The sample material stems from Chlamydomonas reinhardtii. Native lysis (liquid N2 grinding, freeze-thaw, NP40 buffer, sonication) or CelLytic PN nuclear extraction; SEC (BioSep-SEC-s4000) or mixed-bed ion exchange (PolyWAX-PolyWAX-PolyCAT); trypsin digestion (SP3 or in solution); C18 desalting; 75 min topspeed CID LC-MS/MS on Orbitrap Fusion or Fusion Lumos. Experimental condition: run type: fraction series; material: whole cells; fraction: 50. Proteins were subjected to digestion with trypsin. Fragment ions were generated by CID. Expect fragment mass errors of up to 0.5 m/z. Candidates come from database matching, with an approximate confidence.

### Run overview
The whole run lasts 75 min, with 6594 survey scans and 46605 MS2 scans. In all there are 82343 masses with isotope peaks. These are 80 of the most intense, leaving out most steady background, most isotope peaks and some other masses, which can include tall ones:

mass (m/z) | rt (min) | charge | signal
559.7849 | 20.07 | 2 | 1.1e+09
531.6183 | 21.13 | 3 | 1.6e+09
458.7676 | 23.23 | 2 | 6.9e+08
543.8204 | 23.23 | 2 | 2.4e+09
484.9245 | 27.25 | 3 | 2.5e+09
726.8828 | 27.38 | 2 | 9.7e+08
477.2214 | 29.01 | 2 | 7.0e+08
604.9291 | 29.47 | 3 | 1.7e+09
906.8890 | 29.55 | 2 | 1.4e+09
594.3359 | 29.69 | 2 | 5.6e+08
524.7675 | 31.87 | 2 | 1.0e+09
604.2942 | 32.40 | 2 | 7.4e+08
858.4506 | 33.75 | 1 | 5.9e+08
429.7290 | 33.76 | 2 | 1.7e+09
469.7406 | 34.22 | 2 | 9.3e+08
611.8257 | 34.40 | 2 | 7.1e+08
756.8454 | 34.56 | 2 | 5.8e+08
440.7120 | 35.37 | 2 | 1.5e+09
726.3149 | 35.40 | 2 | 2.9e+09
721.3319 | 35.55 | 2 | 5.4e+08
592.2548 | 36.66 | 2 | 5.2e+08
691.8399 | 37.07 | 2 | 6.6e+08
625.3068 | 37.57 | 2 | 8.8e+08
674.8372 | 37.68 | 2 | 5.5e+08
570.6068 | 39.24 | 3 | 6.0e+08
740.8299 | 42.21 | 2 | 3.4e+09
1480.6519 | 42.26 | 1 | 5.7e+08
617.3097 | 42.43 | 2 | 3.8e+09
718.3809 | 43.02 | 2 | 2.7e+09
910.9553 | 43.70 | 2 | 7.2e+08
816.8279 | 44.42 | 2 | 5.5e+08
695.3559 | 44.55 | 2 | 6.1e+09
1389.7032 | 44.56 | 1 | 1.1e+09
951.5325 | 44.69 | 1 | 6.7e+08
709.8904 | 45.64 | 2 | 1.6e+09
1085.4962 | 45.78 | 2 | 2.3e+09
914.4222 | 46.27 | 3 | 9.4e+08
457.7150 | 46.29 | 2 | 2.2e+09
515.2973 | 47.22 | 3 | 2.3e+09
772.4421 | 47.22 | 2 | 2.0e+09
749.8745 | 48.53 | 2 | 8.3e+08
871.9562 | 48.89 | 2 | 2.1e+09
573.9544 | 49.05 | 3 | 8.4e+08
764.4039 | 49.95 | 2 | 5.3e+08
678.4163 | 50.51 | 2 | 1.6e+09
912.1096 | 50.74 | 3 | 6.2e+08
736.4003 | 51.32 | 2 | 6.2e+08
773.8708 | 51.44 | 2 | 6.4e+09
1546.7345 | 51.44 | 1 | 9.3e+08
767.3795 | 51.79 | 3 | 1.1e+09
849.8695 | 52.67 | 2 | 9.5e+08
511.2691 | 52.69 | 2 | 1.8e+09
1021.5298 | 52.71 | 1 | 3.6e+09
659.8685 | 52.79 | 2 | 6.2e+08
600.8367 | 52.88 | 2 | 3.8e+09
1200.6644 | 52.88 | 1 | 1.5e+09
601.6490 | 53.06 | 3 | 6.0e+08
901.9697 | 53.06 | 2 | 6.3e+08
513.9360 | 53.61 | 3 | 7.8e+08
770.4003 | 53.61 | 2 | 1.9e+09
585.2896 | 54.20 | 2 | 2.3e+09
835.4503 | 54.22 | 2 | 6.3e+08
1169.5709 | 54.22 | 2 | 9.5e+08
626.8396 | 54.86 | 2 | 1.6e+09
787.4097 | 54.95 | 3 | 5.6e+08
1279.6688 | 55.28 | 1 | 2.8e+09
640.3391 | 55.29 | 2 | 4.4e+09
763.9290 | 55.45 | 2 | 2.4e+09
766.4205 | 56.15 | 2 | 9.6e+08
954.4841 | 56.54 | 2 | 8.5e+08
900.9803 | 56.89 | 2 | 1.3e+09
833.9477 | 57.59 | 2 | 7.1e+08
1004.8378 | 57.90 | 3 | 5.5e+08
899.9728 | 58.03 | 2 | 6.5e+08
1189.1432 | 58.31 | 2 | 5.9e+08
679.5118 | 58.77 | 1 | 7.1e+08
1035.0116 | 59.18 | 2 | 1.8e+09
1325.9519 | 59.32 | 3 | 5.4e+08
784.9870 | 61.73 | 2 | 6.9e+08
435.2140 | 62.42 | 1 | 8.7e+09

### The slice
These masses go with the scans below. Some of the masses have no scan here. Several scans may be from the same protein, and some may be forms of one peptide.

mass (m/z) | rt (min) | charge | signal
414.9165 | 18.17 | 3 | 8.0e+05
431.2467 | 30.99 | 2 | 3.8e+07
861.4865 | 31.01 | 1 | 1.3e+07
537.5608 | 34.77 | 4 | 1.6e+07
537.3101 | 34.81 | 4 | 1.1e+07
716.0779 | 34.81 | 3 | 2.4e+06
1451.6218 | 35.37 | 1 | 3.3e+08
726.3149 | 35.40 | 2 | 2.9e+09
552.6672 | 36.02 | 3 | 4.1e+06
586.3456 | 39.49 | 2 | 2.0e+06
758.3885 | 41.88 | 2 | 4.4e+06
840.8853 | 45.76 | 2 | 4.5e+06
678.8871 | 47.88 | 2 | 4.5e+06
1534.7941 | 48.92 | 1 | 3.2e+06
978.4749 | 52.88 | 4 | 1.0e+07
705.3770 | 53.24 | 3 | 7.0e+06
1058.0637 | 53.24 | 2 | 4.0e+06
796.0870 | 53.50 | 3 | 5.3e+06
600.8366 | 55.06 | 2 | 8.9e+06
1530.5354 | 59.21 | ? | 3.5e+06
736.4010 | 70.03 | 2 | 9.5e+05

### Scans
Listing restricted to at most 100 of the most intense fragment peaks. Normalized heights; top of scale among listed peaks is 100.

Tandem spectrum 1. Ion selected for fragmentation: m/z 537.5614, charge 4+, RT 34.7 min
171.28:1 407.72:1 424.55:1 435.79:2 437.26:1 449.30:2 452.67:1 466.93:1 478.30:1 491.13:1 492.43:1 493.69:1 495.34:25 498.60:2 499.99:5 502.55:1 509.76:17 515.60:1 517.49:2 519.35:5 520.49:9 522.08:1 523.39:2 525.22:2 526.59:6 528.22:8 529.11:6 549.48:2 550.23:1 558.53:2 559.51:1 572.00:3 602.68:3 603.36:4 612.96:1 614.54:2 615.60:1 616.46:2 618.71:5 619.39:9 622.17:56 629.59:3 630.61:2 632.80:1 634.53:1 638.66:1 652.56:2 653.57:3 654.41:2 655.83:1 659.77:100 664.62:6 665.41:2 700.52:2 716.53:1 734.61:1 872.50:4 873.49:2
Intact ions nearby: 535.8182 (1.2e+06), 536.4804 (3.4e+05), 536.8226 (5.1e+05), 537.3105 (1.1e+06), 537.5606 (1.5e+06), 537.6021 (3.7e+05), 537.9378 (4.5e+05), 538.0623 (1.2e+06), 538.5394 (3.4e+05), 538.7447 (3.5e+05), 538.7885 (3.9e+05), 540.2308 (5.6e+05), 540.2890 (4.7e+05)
Potential peptides:
1. GLLGC(cam)TIKPKLGLSAKNYGR with an M+1 precursor | 0.45
Matched peaks:
y14-H2O³⁺ 509.76
y5-H2O 619.39
y17³⁺ 622.17
y12²⁺ 652.56
y18³⁺ 659.77

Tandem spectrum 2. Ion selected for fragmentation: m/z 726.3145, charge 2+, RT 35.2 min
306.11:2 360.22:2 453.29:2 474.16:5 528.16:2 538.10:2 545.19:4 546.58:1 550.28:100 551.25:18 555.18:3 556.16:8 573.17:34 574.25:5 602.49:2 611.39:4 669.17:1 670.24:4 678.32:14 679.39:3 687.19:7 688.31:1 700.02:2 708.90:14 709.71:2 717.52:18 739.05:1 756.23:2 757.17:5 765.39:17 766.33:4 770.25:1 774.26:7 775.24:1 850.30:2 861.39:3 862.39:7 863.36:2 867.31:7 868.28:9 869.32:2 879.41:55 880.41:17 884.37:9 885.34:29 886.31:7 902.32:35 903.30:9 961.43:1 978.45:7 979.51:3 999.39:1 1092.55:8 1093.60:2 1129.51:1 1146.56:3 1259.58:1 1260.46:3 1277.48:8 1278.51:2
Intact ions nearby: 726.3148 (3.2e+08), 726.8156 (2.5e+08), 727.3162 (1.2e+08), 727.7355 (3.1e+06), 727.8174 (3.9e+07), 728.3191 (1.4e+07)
Potential peptides:
1. DDENVNSQPFMR | 0.99
Matched peaks:
y2 306.11
b4 474.16
a5 545.19
y4 550.28
y4 iso1 551.25
b5-H2O 555.18
b5-NH3 556.16
b5 573.17
b5 iso1 574.25
y10²⁺ 611.39
b6-NH3 670.24
y5 678.32
y5 iso1 679.39
b6 687.19
b6 iso1 688.31
precursor-H2O²⁺ 717.52
b7-H2O 756.23
b7-NH3 757.17
y6 765.39
y6 iso1 766.33
b7 774.26
b7 iso1 775.24
y7-H2O 861.39
y7-NH3 862.39
y7-NH3 iso1 863.36
y7 879.41
y7 iso1 880.41
b8-H2O 884.37
b8-NH3 885.34
b8-NH3 iso1 886.31
b8 902.32
b8 iso1 903.30
y8 978.45
y8 iso1 979.51
b9 999.39
y9 1092.55
y9 iso1 1093.60
b10 1146.56
b11-NH3 1260.46
b11 1277.48
b11 iso1 1278.51

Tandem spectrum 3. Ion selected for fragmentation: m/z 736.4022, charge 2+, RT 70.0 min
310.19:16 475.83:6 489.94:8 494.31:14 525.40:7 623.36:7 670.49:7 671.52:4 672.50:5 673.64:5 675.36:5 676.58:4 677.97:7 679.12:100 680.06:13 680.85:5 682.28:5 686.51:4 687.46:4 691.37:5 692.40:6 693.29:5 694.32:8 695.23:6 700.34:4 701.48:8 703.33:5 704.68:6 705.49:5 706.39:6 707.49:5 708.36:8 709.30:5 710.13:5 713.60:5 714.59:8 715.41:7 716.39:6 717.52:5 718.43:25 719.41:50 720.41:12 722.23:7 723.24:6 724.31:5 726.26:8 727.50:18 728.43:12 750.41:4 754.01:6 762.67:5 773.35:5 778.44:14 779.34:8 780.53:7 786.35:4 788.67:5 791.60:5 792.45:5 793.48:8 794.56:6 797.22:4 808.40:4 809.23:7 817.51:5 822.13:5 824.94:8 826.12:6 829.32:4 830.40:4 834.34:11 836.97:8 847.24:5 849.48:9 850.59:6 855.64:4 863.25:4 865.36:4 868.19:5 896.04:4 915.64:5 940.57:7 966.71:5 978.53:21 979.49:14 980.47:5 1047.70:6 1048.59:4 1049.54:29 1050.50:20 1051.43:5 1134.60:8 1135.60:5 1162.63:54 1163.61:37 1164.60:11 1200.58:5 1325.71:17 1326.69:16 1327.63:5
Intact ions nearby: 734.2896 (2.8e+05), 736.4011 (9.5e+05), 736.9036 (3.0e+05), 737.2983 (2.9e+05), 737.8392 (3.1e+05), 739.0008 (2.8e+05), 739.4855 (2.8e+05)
Potential peptides:
1. DRFLFVAEAIYK | 0.99
Matched peaks:
y2 310.19
b8²⁺ 489.94
y4 494.31
y5 623.36
y11²⁺ 679.12
y6 694.32
precursor-H2O²⁺ 727.50
a6 750.41
b6 778.44
b6 iso1 779.34
y7 793.48
b7 849.48
b7 iso1 850.59
y8 940.57
b8 978.53
b8 iso1 979.49
b9 1049.54
b9 iso1 1050.50
a10 1134.60
b10 1162.63
b10 iso1 1163.61
b11 1325.71
b11 iso1 1326.69

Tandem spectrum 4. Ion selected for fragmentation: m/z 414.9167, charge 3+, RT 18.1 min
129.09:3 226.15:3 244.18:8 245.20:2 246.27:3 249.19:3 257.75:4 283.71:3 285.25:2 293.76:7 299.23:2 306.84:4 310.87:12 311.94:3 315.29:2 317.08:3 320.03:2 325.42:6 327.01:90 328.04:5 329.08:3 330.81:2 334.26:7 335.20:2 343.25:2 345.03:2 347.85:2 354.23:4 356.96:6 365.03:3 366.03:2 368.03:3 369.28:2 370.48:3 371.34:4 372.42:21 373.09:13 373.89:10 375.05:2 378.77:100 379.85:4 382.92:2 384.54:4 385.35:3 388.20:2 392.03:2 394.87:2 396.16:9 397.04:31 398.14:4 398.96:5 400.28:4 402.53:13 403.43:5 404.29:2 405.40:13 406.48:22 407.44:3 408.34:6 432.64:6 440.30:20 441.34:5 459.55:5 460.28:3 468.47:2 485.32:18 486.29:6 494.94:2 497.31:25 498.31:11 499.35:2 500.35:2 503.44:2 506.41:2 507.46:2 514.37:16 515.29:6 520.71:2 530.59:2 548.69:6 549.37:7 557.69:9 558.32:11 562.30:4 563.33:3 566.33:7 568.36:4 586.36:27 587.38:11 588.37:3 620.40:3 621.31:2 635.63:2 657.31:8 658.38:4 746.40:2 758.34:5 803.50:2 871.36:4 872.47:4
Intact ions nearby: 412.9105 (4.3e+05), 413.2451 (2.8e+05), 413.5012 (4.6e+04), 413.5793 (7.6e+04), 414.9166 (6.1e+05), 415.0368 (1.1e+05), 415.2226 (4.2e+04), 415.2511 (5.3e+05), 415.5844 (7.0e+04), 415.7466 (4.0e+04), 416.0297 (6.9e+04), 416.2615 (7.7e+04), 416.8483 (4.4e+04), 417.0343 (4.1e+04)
Potential peptides:
1. RGLLGC(cam)TIKPK | 0.99
Matched peaks:
y2 244.18
a3 299.23
b3 327.01
y3 372.42
y7²⁺ 402.53
b4 440.30
b4 iso1 441.34
y4 485.32
y4 iso1 486.29
b5 497.31
b5 iso1 498.31
y5 586.36
y5 iso1 587.38
b6 657.31
b6 iso1 658.38
y6 746.40
b7 758.34
y7 803.50

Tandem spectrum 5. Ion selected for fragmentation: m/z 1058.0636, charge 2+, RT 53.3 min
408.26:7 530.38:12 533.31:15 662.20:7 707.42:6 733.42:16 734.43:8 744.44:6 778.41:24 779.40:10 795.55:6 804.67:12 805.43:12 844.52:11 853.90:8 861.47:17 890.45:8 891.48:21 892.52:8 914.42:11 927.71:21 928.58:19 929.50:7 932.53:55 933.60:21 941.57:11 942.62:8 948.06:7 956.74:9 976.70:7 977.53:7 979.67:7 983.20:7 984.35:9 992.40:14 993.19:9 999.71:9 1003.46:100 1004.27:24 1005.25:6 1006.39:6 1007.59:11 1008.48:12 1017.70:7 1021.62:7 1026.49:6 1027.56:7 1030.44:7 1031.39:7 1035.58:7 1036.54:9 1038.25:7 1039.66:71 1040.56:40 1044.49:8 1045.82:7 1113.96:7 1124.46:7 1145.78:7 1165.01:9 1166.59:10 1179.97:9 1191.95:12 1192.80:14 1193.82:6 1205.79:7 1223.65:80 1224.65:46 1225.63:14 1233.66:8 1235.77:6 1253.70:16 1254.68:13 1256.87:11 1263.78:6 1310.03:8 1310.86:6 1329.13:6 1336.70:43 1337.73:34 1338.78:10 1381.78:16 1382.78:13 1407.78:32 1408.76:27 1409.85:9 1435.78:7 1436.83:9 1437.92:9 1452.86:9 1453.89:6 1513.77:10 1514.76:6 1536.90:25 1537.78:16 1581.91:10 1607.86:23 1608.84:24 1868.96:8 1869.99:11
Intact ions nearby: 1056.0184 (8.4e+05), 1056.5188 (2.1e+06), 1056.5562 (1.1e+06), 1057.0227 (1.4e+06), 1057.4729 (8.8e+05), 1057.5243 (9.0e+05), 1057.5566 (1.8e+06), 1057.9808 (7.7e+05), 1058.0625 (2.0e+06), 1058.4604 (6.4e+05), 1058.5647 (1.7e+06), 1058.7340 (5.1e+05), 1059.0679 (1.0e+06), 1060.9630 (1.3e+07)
Potential peptides:
1. FLFVAEAIYKAQAETGEVK with an M+1 precursor | 0.99
Matched peaks:
b3 408.26
y5 533.31
b6 707.42
y7 733.42
y7 iso1 734.43
b7 778.41
b7 iso1 779.40
y15-H2O²⁺ 795.55
y15²⁺ 804.67
y8-NH3 844.52
y16²⁺ 853.90
y8 861.47
b8 891.48
b8 iso1 892.52
y17²⁺ 927.71
y9 932.53
y9 iso1 933.60
a9 1026.49
b9-H2O 1036.54
y11-H2O 1205.79
y11 1223.65
y11 iso1 1224.65
b11-H2O 1235.77
b11 1253.70
b11 iso1 1254.68
y12 1336.70
y12 iso1 1337.73
b12 1381.78
b12 iso1 1382.78
y13 1407.78
y13 iso1 1408.76
b13-NH3 1435.78
b13 1452.86
b13 iso1 1453.89
y14 1536.90
y14 iso1 1537.78
b14 1581.91
y15 1607.86
y15 iso1 1608.84
b17 1868.96
b17 iso1 1869.99

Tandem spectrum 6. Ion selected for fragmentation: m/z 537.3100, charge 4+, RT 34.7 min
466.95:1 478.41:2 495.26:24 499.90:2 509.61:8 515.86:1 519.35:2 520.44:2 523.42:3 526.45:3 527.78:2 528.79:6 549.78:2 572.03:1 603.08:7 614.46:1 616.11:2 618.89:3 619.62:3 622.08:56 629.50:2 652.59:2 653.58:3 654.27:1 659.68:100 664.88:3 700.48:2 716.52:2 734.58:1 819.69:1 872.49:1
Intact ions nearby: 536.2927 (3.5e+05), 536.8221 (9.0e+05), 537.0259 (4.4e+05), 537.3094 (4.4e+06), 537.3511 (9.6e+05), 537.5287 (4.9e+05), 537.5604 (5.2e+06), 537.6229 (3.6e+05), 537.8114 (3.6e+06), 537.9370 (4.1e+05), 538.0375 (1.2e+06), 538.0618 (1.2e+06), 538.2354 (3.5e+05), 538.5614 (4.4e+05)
Potential peptides:
1. GLLGC(cam)TIKPKLGLSAKNYGR | 0.90
Matched peaks:
y17³⁺ 622.08
y12²⁺ 652.59
y18³⁺ 659.68

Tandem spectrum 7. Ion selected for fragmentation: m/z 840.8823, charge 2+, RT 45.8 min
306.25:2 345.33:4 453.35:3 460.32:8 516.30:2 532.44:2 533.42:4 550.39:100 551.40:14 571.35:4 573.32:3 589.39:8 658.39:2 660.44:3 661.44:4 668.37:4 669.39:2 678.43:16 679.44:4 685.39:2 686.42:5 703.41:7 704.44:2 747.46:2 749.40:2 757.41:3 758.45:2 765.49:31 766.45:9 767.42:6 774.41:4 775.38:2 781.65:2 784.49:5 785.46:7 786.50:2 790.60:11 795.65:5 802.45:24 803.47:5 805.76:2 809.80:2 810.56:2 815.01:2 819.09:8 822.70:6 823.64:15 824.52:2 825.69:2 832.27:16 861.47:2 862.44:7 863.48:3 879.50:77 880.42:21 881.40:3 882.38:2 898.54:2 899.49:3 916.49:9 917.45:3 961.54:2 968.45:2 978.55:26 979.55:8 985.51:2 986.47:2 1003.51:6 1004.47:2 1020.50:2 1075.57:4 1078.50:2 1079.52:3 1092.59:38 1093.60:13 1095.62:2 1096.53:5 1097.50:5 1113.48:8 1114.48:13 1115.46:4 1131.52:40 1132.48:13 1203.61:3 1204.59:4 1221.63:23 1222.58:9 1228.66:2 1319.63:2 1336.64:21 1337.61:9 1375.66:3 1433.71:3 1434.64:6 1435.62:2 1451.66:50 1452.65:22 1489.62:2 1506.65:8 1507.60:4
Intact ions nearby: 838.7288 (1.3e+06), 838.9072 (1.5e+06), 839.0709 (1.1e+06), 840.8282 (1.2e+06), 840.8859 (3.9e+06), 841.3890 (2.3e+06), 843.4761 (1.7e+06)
Against scan 2, this peptide measures about 229.14 Da heavier. The peaks in common include scan 2's y2, y4, y5, y6, y7, y8 and y9. Moved by the same mass: that scan's b4 to 703.41 (b6 here), b5 to 802.45 (b7 here), b6 to 916.49 (b8 here), b7 to 1003.51 (b9 here), b8 to 1131.52 (b10 here).
Potential peptides:
1. TKDDENVNSQPFMR | 0.99
Matched peaks:
y2 306.25
b3 345.33
y3 453.35
b4 460.32
y4-NH3 533.42
y4 550.39
y4 iso1 551.40
b5-H2O 571.35
b5 589.39
y5-H2O 660.44
y5-NH3 661.44
y5 678.43
y5 iso1 679.44
b6-H2O 685.39
b6-NH3 686.42
b6 703.41
b6 iso1 704.44
y6-H2O 747.46
y6 765.49
y6 iso1 766.45
a7 774.41
b7-H2O 784.49
b7-NH3 785.46
b7-NH3 iso1 786.50
y13²⁺ 790.60
b7 802.45
b7 iso1 803.47
precursor-H2O²⁺ 832.27
y7-H2O 861.47
y7-NH3 862.44
y7-NH3 iso1 863.48
y7 879.50
y7 iso1 880.42
b8-NH3 899.49
b8 916.49
b8 iso1 917.45
y8 978.55
y8 iso1 979.55
b9-H2O 985.51
b9-NH3 986.47
b9 1003.51
b9 iso1 1004.47
y9-NH3 1075.57
y9 1092.59
y9 iso1 1093.60
b10-H2O 1113.48
b10-NH3 1114.48
b10-NH3 iso1 1115.46
b10 1131.52
b10 iso1 1132.48
y10-H2O 1203.61
y10-NH3 1204.59
y10 1221.63
y10 iso1 1222.58
b11 1228.66
y11-NH3 1319.63
y11 1336.64
y11 iso1 1337.61
b12 1375.66
y12-H2O 1433.71
y12-NH3 1434.64
y12-NH3 iso1 1435.62
y12 1451.66
y12 iso1 1452.65
b13 1506.65
b13 iso1 1507.60

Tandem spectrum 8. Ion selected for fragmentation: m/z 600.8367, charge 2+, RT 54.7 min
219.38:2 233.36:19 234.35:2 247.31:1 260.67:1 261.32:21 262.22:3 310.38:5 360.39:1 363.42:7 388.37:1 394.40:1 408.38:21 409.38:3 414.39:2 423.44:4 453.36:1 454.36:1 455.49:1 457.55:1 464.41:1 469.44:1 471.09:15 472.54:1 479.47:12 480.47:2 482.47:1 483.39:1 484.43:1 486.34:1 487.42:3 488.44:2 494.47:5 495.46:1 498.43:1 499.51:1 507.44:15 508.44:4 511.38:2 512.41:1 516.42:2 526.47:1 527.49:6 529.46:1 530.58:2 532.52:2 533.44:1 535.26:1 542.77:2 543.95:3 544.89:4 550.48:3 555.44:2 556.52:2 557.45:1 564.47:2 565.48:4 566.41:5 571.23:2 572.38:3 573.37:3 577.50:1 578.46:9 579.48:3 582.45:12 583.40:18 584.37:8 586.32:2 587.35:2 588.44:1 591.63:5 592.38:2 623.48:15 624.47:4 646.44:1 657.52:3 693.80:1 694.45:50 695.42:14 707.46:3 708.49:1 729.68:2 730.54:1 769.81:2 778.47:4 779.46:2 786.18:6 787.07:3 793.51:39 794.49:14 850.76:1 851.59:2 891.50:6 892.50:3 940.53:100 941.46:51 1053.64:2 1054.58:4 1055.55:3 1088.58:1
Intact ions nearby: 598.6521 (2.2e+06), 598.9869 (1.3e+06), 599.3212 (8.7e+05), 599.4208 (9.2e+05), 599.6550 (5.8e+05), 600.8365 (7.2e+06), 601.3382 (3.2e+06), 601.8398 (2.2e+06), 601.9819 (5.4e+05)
Compared with scan 3, the neutral mass is about 271.13 Da lighter. Shared peaks include that scan's y2, y4, y5, y6, y7 and y8. Moved by the same mass: that scan's b6 to 507.44 (b4 here), b7 to 578.46 (b5 here), b8 to 707.46 (b6 here), b9 to 778.47 (b7 here), b10 to 891.50 (b8 here).
Potential peptides:
1. FLFVAEAIYK | 0.99
Matched peaks:
a2 233.36
b2 261.32
y2 310.38
b3 408.38
b3 iso1 409.38
y3 423.44
y8²⁺ 471.09
a4 479.47
y4 494.47
y4 iso1 495.46
b4 507.44
b4 iso1 508.44
y9²⁺ 527.49
a5 550.48
b5 578.46
b5 iso1 579.48
y5 623.48
y5 iso1 624.47
y6 694.45
y6 iso1 695.42
b6 707.46
b6 iso1 708.49
b7 778.47
b7 iso1 779.46
y7 793.51
y7 iso1 794.49
b8 891.50
b8 iso1 892.50
y8 940.53
y8 iso1 941.46
b9 1054.58
b9 iso1 1055.55

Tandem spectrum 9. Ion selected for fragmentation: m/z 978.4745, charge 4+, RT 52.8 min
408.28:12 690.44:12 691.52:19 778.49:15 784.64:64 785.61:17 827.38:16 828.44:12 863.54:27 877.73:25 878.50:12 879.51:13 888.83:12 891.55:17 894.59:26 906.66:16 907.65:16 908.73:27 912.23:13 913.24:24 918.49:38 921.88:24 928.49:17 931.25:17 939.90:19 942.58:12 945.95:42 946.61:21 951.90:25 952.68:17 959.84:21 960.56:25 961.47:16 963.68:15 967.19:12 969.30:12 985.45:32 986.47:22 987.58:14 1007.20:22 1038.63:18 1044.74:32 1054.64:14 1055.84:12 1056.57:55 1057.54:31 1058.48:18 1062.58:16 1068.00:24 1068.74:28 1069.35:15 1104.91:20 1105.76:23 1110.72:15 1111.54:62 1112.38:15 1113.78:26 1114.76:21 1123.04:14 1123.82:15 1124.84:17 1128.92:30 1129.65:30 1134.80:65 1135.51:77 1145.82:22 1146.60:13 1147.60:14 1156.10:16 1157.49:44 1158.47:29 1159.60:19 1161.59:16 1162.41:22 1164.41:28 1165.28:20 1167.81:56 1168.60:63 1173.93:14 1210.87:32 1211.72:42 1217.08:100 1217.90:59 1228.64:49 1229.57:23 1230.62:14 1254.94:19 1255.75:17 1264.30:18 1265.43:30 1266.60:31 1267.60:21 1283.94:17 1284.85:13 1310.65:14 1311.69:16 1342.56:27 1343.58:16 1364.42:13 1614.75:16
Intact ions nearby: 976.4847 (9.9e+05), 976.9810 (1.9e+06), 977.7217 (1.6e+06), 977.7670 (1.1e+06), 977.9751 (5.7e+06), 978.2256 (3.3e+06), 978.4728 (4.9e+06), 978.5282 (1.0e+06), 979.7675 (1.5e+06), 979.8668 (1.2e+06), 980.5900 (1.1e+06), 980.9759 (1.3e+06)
Potential peptides:
1. FLFVAEAIYKAQAETGEVKGHYLNATAGTC(cam)EEMMK with an M+3 precursor | 0.90
2. FLFVAEAIYKAQAETGEVKGHYLN(deam)ATAGTC(cam)EEMMK with an M+2 precursor | 0.05
Matched peaks for the leading candidate:
b3 408.28
b12²⁺ 691.52
b7 778.49
y6 827.38
b8 891.55
y7 928.49
y8 985.45
y8 iso1 986.47
b9 1054.64
b9 iso1 1055.84
y9 1056.57
y9 iso1 1057.54
y20²⁺ 1113.78
y31³⁺ 1134.80
b21²⁺ 1145.82
y10 1157.49
y10 iso1 1158.47
y21²⁺ 1164.41
y11 or y22²⁺ 1228.64
y23²⁺ 1264.30
b23²⁺ 1283.94
y12 1342.56
y12 iso1 1343.58

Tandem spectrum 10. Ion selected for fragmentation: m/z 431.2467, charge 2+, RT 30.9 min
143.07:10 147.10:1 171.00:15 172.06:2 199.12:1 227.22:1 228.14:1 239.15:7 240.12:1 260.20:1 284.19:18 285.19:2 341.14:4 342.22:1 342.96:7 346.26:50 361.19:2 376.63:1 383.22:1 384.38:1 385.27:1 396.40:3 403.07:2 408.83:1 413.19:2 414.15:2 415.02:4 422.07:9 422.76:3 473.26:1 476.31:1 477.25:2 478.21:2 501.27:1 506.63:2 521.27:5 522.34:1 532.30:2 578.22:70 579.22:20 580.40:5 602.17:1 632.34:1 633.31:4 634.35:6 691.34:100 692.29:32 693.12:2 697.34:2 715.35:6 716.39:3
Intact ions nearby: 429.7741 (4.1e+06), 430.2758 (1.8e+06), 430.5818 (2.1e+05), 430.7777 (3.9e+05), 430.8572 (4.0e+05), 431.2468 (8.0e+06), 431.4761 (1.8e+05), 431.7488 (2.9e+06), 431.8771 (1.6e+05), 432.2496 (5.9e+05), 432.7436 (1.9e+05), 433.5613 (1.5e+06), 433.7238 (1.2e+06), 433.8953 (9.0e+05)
Potential peptides:
1. GLLGC(cam)TIK | 0.99
Matched peaks:
a2 143.07
b2 171.00
b3 284.19
b4 341.14
y6²⁺ 346.26
precursor-H2O²⁺ 422.07
y4 521.27
y4 iso1 522.34
y5 578.22
y5 iso1 579.22
y6 691.34
y6 iso1 692.29
b7 715.35
b7 iso1 716.39

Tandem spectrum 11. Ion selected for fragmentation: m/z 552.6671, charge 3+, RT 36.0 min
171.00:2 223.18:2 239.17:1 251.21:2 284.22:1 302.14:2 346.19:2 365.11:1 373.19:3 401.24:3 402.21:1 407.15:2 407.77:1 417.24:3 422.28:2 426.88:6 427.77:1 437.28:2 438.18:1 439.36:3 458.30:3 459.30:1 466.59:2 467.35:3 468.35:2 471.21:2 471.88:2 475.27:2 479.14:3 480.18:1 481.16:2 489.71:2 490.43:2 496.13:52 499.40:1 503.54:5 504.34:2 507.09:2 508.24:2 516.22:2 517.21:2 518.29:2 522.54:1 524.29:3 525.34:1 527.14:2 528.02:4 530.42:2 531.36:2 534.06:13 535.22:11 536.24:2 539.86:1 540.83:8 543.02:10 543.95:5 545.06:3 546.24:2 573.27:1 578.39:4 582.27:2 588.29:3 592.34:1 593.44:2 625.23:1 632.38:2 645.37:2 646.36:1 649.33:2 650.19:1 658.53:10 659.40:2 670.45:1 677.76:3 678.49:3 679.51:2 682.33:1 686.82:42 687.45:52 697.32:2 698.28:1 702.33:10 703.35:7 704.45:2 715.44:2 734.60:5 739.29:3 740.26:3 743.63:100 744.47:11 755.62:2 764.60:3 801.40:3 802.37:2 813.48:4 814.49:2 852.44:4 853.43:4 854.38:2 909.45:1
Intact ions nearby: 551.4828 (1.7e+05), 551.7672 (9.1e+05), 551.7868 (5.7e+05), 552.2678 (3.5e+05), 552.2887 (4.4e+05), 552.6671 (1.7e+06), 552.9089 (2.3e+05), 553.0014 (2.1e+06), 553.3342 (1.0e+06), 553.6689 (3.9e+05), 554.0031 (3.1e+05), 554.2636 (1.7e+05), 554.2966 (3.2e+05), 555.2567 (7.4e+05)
Potential peptides:
1. GLLGC(cam)TIKPKLGLSAK | 0.99
Matched peaks:
y5 475.27
y14³⁺ 496.13
y15³⁺ 534.06
y11²⁺ 578.39
y6 588.29
y12²⁺ 658.53
y13²⁺ 686.82
b7 715.44
y14²⁺ 743.63
y8 813.48
y8 iso1 814.49

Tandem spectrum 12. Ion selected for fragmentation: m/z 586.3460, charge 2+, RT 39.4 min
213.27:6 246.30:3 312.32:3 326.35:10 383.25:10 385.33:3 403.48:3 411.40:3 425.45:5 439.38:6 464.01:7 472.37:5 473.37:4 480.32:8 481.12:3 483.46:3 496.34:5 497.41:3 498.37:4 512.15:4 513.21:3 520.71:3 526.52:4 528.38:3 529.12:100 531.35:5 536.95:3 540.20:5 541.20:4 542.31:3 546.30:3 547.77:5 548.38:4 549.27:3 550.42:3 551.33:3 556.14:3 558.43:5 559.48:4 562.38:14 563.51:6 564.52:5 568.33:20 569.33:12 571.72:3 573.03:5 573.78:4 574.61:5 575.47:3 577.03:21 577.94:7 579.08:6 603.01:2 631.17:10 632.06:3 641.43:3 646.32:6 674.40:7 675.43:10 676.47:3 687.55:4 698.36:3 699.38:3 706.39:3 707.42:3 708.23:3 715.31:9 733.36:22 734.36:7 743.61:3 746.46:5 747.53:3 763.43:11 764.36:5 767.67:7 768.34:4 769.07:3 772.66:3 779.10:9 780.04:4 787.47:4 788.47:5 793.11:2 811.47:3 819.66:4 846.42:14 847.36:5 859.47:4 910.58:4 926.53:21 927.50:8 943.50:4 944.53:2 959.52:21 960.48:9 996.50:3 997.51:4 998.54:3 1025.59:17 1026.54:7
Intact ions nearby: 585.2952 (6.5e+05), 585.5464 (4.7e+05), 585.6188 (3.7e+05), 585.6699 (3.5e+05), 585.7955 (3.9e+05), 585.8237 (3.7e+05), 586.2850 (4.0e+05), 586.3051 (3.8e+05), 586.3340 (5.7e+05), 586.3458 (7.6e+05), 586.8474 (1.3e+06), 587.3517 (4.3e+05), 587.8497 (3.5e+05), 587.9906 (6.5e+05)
Potential peptides:
1. DLRIPPAYVK | 0.99
Matched peaks:
b3 385.33
b4 498.37
y9²⁺ 529.12
b6-NH3 675.43
b6-NH3 iso1 676.47
b7-NH3 746.46
b7-NH3 iso1 747.53
b7 763.43
b7 iso1 764.36
y7 787.47
b8 926.53
b8 iso1 927.50
y8 943.50
y8 iso1 944.53
b9 1025.59
b9 iso1 1026.54

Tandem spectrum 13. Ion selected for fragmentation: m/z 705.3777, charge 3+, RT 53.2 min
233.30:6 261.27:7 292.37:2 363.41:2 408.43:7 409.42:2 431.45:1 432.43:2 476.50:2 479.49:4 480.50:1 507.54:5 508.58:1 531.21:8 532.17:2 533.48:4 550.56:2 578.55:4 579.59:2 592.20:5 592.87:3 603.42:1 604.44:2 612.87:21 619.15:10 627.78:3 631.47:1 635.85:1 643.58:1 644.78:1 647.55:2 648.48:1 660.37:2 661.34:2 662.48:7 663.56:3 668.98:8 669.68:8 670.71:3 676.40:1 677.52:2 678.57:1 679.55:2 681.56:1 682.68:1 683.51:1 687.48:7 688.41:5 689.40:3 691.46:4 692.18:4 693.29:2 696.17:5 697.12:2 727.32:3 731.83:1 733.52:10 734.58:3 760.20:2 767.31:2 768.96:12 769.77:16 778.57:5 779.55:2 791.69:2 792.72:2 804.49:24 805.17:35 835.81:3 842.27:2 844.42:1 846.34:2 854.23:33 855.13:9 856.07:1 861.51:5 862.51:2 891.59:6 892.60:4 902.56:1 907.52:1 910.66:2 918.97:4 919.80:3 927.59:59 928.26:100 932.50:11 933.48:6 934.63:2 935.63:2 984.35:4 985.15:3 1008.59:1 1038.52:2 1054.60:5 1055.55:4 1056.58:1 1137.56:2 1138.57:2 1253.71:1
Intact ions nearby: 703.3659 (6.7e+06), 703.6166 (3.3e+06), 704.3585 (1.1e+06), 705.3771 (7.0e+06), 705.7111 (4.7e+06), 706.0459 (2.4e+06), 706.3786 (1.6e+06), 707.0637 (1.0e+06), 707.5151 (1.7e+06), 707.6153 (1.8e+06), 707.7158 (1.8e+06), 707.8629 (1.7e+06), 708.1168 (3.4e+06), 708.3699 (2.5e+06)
Relative to scan 8, this peptide measures about 913.45 Da heavier. The peaks in common include scan 8's b2, b3, b4, b5, b7, b8 and b9. Shifted by that mass, divided by the ion's charge: scan 8's y8²⁺ to 927.59 (y17²⁺ here), y9²⁺ to 984.35 (y18²⁺ here).
Potential peptides:
1. FLFVAEAIYKAQAETGEVK | 0.99
Matched peaks:
a2 233.30
b2 261.27
b3 408.43
b3 iso1 409.42
b4 507.54
b4 iso1 508.58
y10²⁺ 531.21
y5 533.48
b5 578.55
b5 iso1 579.59
b10²⁺ 592.20
y17³⁺ or b11-NH3²⁺ 619.15
y6 662.48
y6 iso1 663.56
y12²⁺ 668.98
b12²⁺ 691.46
y7 733.52
y7 iso1 734.58
y14²⁺ 768.96
b7 778.57
b7 iso1 779.55
b14²⁺ 791.69
y15²⁺ 804.49
y16²⁺ 854.23
y8 861.51
y8 iso1 862.51
b8 891.59
b8 iso1 892.60
y17²⁺ 927.59
y9 932.50
y9 iso1 933.48
y18²⁺ 984.35
b9 1054.60
b9 iso1 1055.55

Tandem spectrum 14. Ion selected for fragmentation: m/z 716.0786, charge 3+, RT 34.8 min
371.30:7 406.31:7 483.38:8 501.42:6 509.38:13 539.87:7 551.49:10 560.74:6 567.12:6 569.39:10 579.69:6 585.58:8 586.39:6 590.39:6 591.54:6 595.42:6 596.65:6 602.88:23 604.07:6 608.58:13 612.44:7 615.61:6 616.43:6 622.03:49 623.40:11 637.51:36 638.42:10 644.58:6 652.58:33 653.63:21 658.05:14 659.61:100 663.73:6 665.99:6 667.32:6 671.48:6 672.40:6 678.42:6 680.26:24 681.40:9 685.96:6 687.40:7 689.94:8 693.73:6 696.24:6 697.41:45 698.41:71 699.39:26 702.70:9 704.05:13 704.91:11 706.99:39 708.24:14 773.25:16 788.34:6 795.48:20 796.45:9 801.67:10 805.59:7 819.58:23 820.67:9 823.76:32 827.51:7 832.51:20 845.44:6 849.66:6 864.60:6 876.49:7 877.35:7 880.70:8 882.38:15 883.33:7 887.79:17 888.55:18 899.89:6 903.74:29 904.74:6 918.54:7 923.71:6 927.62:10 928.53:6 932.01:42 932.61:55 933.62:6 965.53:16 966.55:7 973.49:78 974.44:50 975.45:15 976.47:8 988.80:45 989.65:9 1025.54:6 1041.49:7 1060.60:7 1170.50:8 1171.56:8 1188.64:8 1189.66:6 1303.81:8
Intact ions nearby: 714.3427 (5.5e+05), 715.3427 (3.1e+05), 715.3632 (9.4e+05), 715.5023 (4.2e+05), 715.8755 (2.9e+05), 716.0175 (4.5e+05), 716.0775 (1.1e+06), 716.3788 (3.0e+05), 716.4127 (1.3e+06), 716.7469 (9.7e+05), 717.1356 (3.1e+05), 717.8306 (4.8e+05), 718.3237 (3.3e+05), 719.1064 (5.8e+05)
The same neutral mass as scan 6, at another charge and at about the same time. Recurring here: that scan's y12²⁺, y17³⁺ and y18³⁺.
Potential peptides:
1. GLLGC(cam)TIKPKLGLSAKNYGR | 0.99
Matched peaks:
b5-H2O or y9²⁺ 483.38
b5 501.42
y4 509.38
y10²⁺ 539.87
y16³⁺ 602.88
y17³⁺ 622.03
y5 637.51
y5 iso1 638.42
y12²⁺ 652.58
y18³⁺ 659.61
y19³⁺ or b7-H2O 697.41
y14²⁺ 773.25
y7 795.48
y7 iso1 796.45
b16²⁺ 819.58
y15²⁺ 823.76
y16²⁺ 903.74
y17²⁺ 932.01
y9 965.53
y9 iso1 966.55
y18²⁺ 988.80
y12 1303.81

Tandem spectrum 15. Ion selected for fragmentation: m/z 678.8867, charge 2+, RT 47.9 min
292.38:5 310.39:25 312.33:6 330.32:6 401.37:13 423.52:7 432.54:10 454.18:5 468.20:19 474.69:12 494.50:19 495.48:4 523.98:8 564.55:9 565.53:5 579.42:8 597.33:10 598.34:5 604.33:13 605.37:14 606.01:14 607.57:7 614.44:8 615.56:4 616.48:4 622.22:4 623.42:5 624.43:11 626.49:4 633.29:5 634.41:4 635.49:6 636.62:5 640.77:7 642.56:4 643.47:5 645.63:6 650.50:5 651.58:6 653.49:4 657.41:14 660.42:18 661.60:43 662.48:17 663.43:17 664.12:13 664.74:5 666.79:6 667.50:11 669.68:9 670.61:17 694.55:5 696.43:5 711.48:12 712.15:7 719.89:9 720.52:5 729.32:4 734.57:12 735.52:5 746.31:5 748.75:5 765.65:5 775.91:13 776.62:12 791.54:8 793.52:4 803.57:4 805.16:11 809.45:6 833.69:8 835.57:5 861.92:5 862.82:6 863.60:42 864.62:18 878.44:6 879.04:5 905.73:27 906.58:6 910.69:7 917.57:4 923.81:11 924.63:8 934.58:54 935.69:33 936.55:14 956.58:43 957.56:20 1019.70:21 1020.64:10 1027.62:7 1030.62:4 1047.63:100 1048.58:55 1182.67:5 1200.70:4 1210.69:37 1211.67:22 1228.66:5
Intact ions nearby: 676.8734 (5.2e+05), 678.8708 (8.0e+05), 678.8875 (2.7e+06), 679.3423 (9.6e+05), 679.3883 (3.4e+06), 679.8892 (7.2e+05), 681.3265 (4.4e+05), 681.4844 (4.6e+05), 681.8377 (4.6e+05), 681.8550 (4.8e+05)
Relative to scan 3, this peptide measures about 115.03 Da lighter. Recurring here: scan 3's y4, y5 and y7. Moved by the same mass, divided by the ion's charge: that scan's b7 to 734.57 (b6 here), b8 to 863.60 (b7 here), b8²⁺ to 432.54 (b7²⁺ here), b9 to 934.58 (b8 here), b10 to 1047.63 (b9 here).
Potential peptides:
1. RFLFVAEAIYK | 0.99
Matched peaks:
b7²⁺ 432.54
y4 494.50
y4 iso1 495.48
y5-H2O 605.37
b10²⁺ 606.01
y5 623.42
a5 635.49
b6 734.57
b6 iso1 735.52
y7 793.52
a7 835.57
b7 863.60
b7 iso1 864.62
b8-NH3 917.57
b8 934.58
b8 iso1 935.69
a9 1019.70
b9-NH3 1030.62
b9 1047.63
b9 iso1 1048.58
y10 1200.70
b10 1210.69
b10 iso1 1211.67

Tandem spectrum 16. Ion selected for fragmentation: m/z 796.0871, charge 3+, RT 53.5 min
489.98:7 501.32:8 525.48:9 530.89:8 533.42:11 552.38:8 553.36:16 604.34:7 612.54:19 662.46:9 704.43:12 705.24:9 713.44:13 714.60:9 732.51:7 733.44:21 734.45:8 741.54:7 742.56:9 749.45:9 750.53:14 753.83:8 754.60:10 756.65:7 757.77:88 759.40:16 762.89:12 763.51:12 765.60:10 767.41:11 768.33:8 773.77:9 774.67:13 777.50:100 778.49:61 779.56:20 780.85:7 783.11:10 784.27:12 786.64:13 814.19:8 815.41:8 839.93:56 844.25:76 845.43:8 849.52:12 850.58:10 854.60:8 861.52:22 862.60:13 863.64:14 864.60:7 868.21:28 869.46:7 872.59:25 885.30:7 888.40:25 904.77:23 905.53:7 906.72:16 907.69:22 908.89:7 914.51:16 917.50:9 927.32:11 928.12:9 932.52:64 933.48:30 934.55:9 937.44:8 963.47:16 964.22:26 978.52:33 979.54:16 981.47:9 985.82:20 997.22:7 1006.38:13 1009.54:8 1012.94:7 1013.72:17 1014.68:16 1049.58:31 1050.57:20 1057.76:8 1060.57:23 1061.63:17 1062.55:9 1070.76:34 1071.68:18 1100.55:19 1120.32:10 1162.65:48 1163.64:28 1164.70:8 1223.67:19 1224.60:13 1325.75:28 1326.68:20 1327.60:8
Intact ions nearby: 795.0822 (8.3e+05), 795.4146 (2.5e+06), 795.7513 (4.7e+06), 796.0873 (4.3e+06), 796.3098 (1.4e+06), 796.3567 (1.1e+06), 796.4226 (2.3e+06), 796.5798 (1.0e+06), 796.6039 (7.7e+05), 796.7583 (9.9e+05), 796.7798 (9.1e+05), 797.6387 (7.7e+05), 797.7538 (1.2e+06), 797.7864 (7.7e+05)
Potential peptides:
1. DRFLFVAEAIYKAQAETGEVK with an M+1 precursor | 0.99
Matched peaks:
b8²⁺ 489.98
b9²⁺ 525.48
y10²⁺ 530.89
y5 533.42
y11²⁺ 612.54
y6 662.46
y13²⁺ 704.43
y7 733.44
y7 iso1 734.45
a6 750.53
y20³⁺ 757.77
b13²⁺ 762.89
b7 849.52
y8 861.52
y9-H2O 914.51
b16²⁺ or y17²⁺ 927.32
y9 932.52
y9 iso1 933.48
b8 978.52
b8 iso1 979.54
b18-H2O²⁺ 997.22
b9 1049.58
b9 iso1 1050.57
y19²⁺ 1057.76
y10 1060.57
y10 iso1 1061.63
b19²⁺ 1070.76
b20²⁺ 1120.32
b10 1162.65
b10 iso1 1163.64
y11 1223.67
y11 iso1 1224.60
b11 1325.75
b11 iso1 1326.68

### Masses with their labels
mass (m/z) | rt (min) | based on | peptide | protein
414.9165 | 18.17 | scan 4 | RGLLGC(cam)TIKPK | rbcL
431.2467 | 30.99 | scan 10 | GLLGC(cam)TIK | rbcL
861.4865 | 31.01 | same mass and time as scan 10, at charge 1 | GLLGC(cam)TIK | rbcL
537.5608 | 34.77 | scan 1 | GLLGC(cam)TIKPKLGLSAKNYGR with an M+1 precursor (only a guess) | rbcL, if the peptide is right
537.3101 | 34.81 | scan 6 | GLLGC(cam)TIKPKLGLSAKNYGR | rbcL
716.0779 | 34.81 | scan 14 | GLLGC(cam)TIKPKLGLSAKNYGR | rbcL
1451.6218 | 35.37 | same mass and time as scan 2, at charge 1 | DDENVNSQPFMR | rbcL
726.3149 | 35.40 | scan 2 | DDENVNSQPFMR | rbcL
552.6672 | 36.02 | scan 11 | GLLGC(cam)TIKPKLGLSAK | rbcL
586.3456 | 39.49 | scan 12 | DLRIPPAYVK | rbcL
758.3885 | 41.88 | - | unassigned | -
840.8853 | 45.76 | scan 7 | TKDDENVNSQPFMR | rbcL
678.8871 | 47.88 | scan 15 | RFLFVAEAIYK | rbcL
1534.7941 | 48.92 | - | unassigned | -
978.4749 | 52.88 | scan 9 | FLFVAEAIYKAQAETGEVKGHYLNATAGTC(cam)EEMMK with an M+3 precursor | rbcL
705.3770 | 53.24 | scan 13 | FLFVAEAIYKAQAETGEVK | rbcL
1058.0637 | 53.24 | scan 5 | FLFVAEAIYKAQAETGEVK with an M+1 precursor | rbcL
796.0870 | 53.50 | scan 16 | DRFLFVAEAIYKAQAETGEVK with an M+1 precursor | rbcL
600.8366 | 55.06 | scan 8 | FLFVAEAIYK | rbcL
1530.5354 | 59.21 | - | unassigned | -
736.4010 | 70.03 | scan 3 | DRFLFVAEAIYK | rbcL

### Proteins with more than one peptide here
- Scans 2, 3, 4, 5, 6, 7, 8, 9, 10, 11, 12, 13, 14, 15 and 16: 13 peptides of Ribulose bisphosphate carboxylase large chain (rbcL, P00877). These scans cover residues 137-146, 167-187, 200-213 and 216-252 of its 475 residues. Scan 1 may belong here too.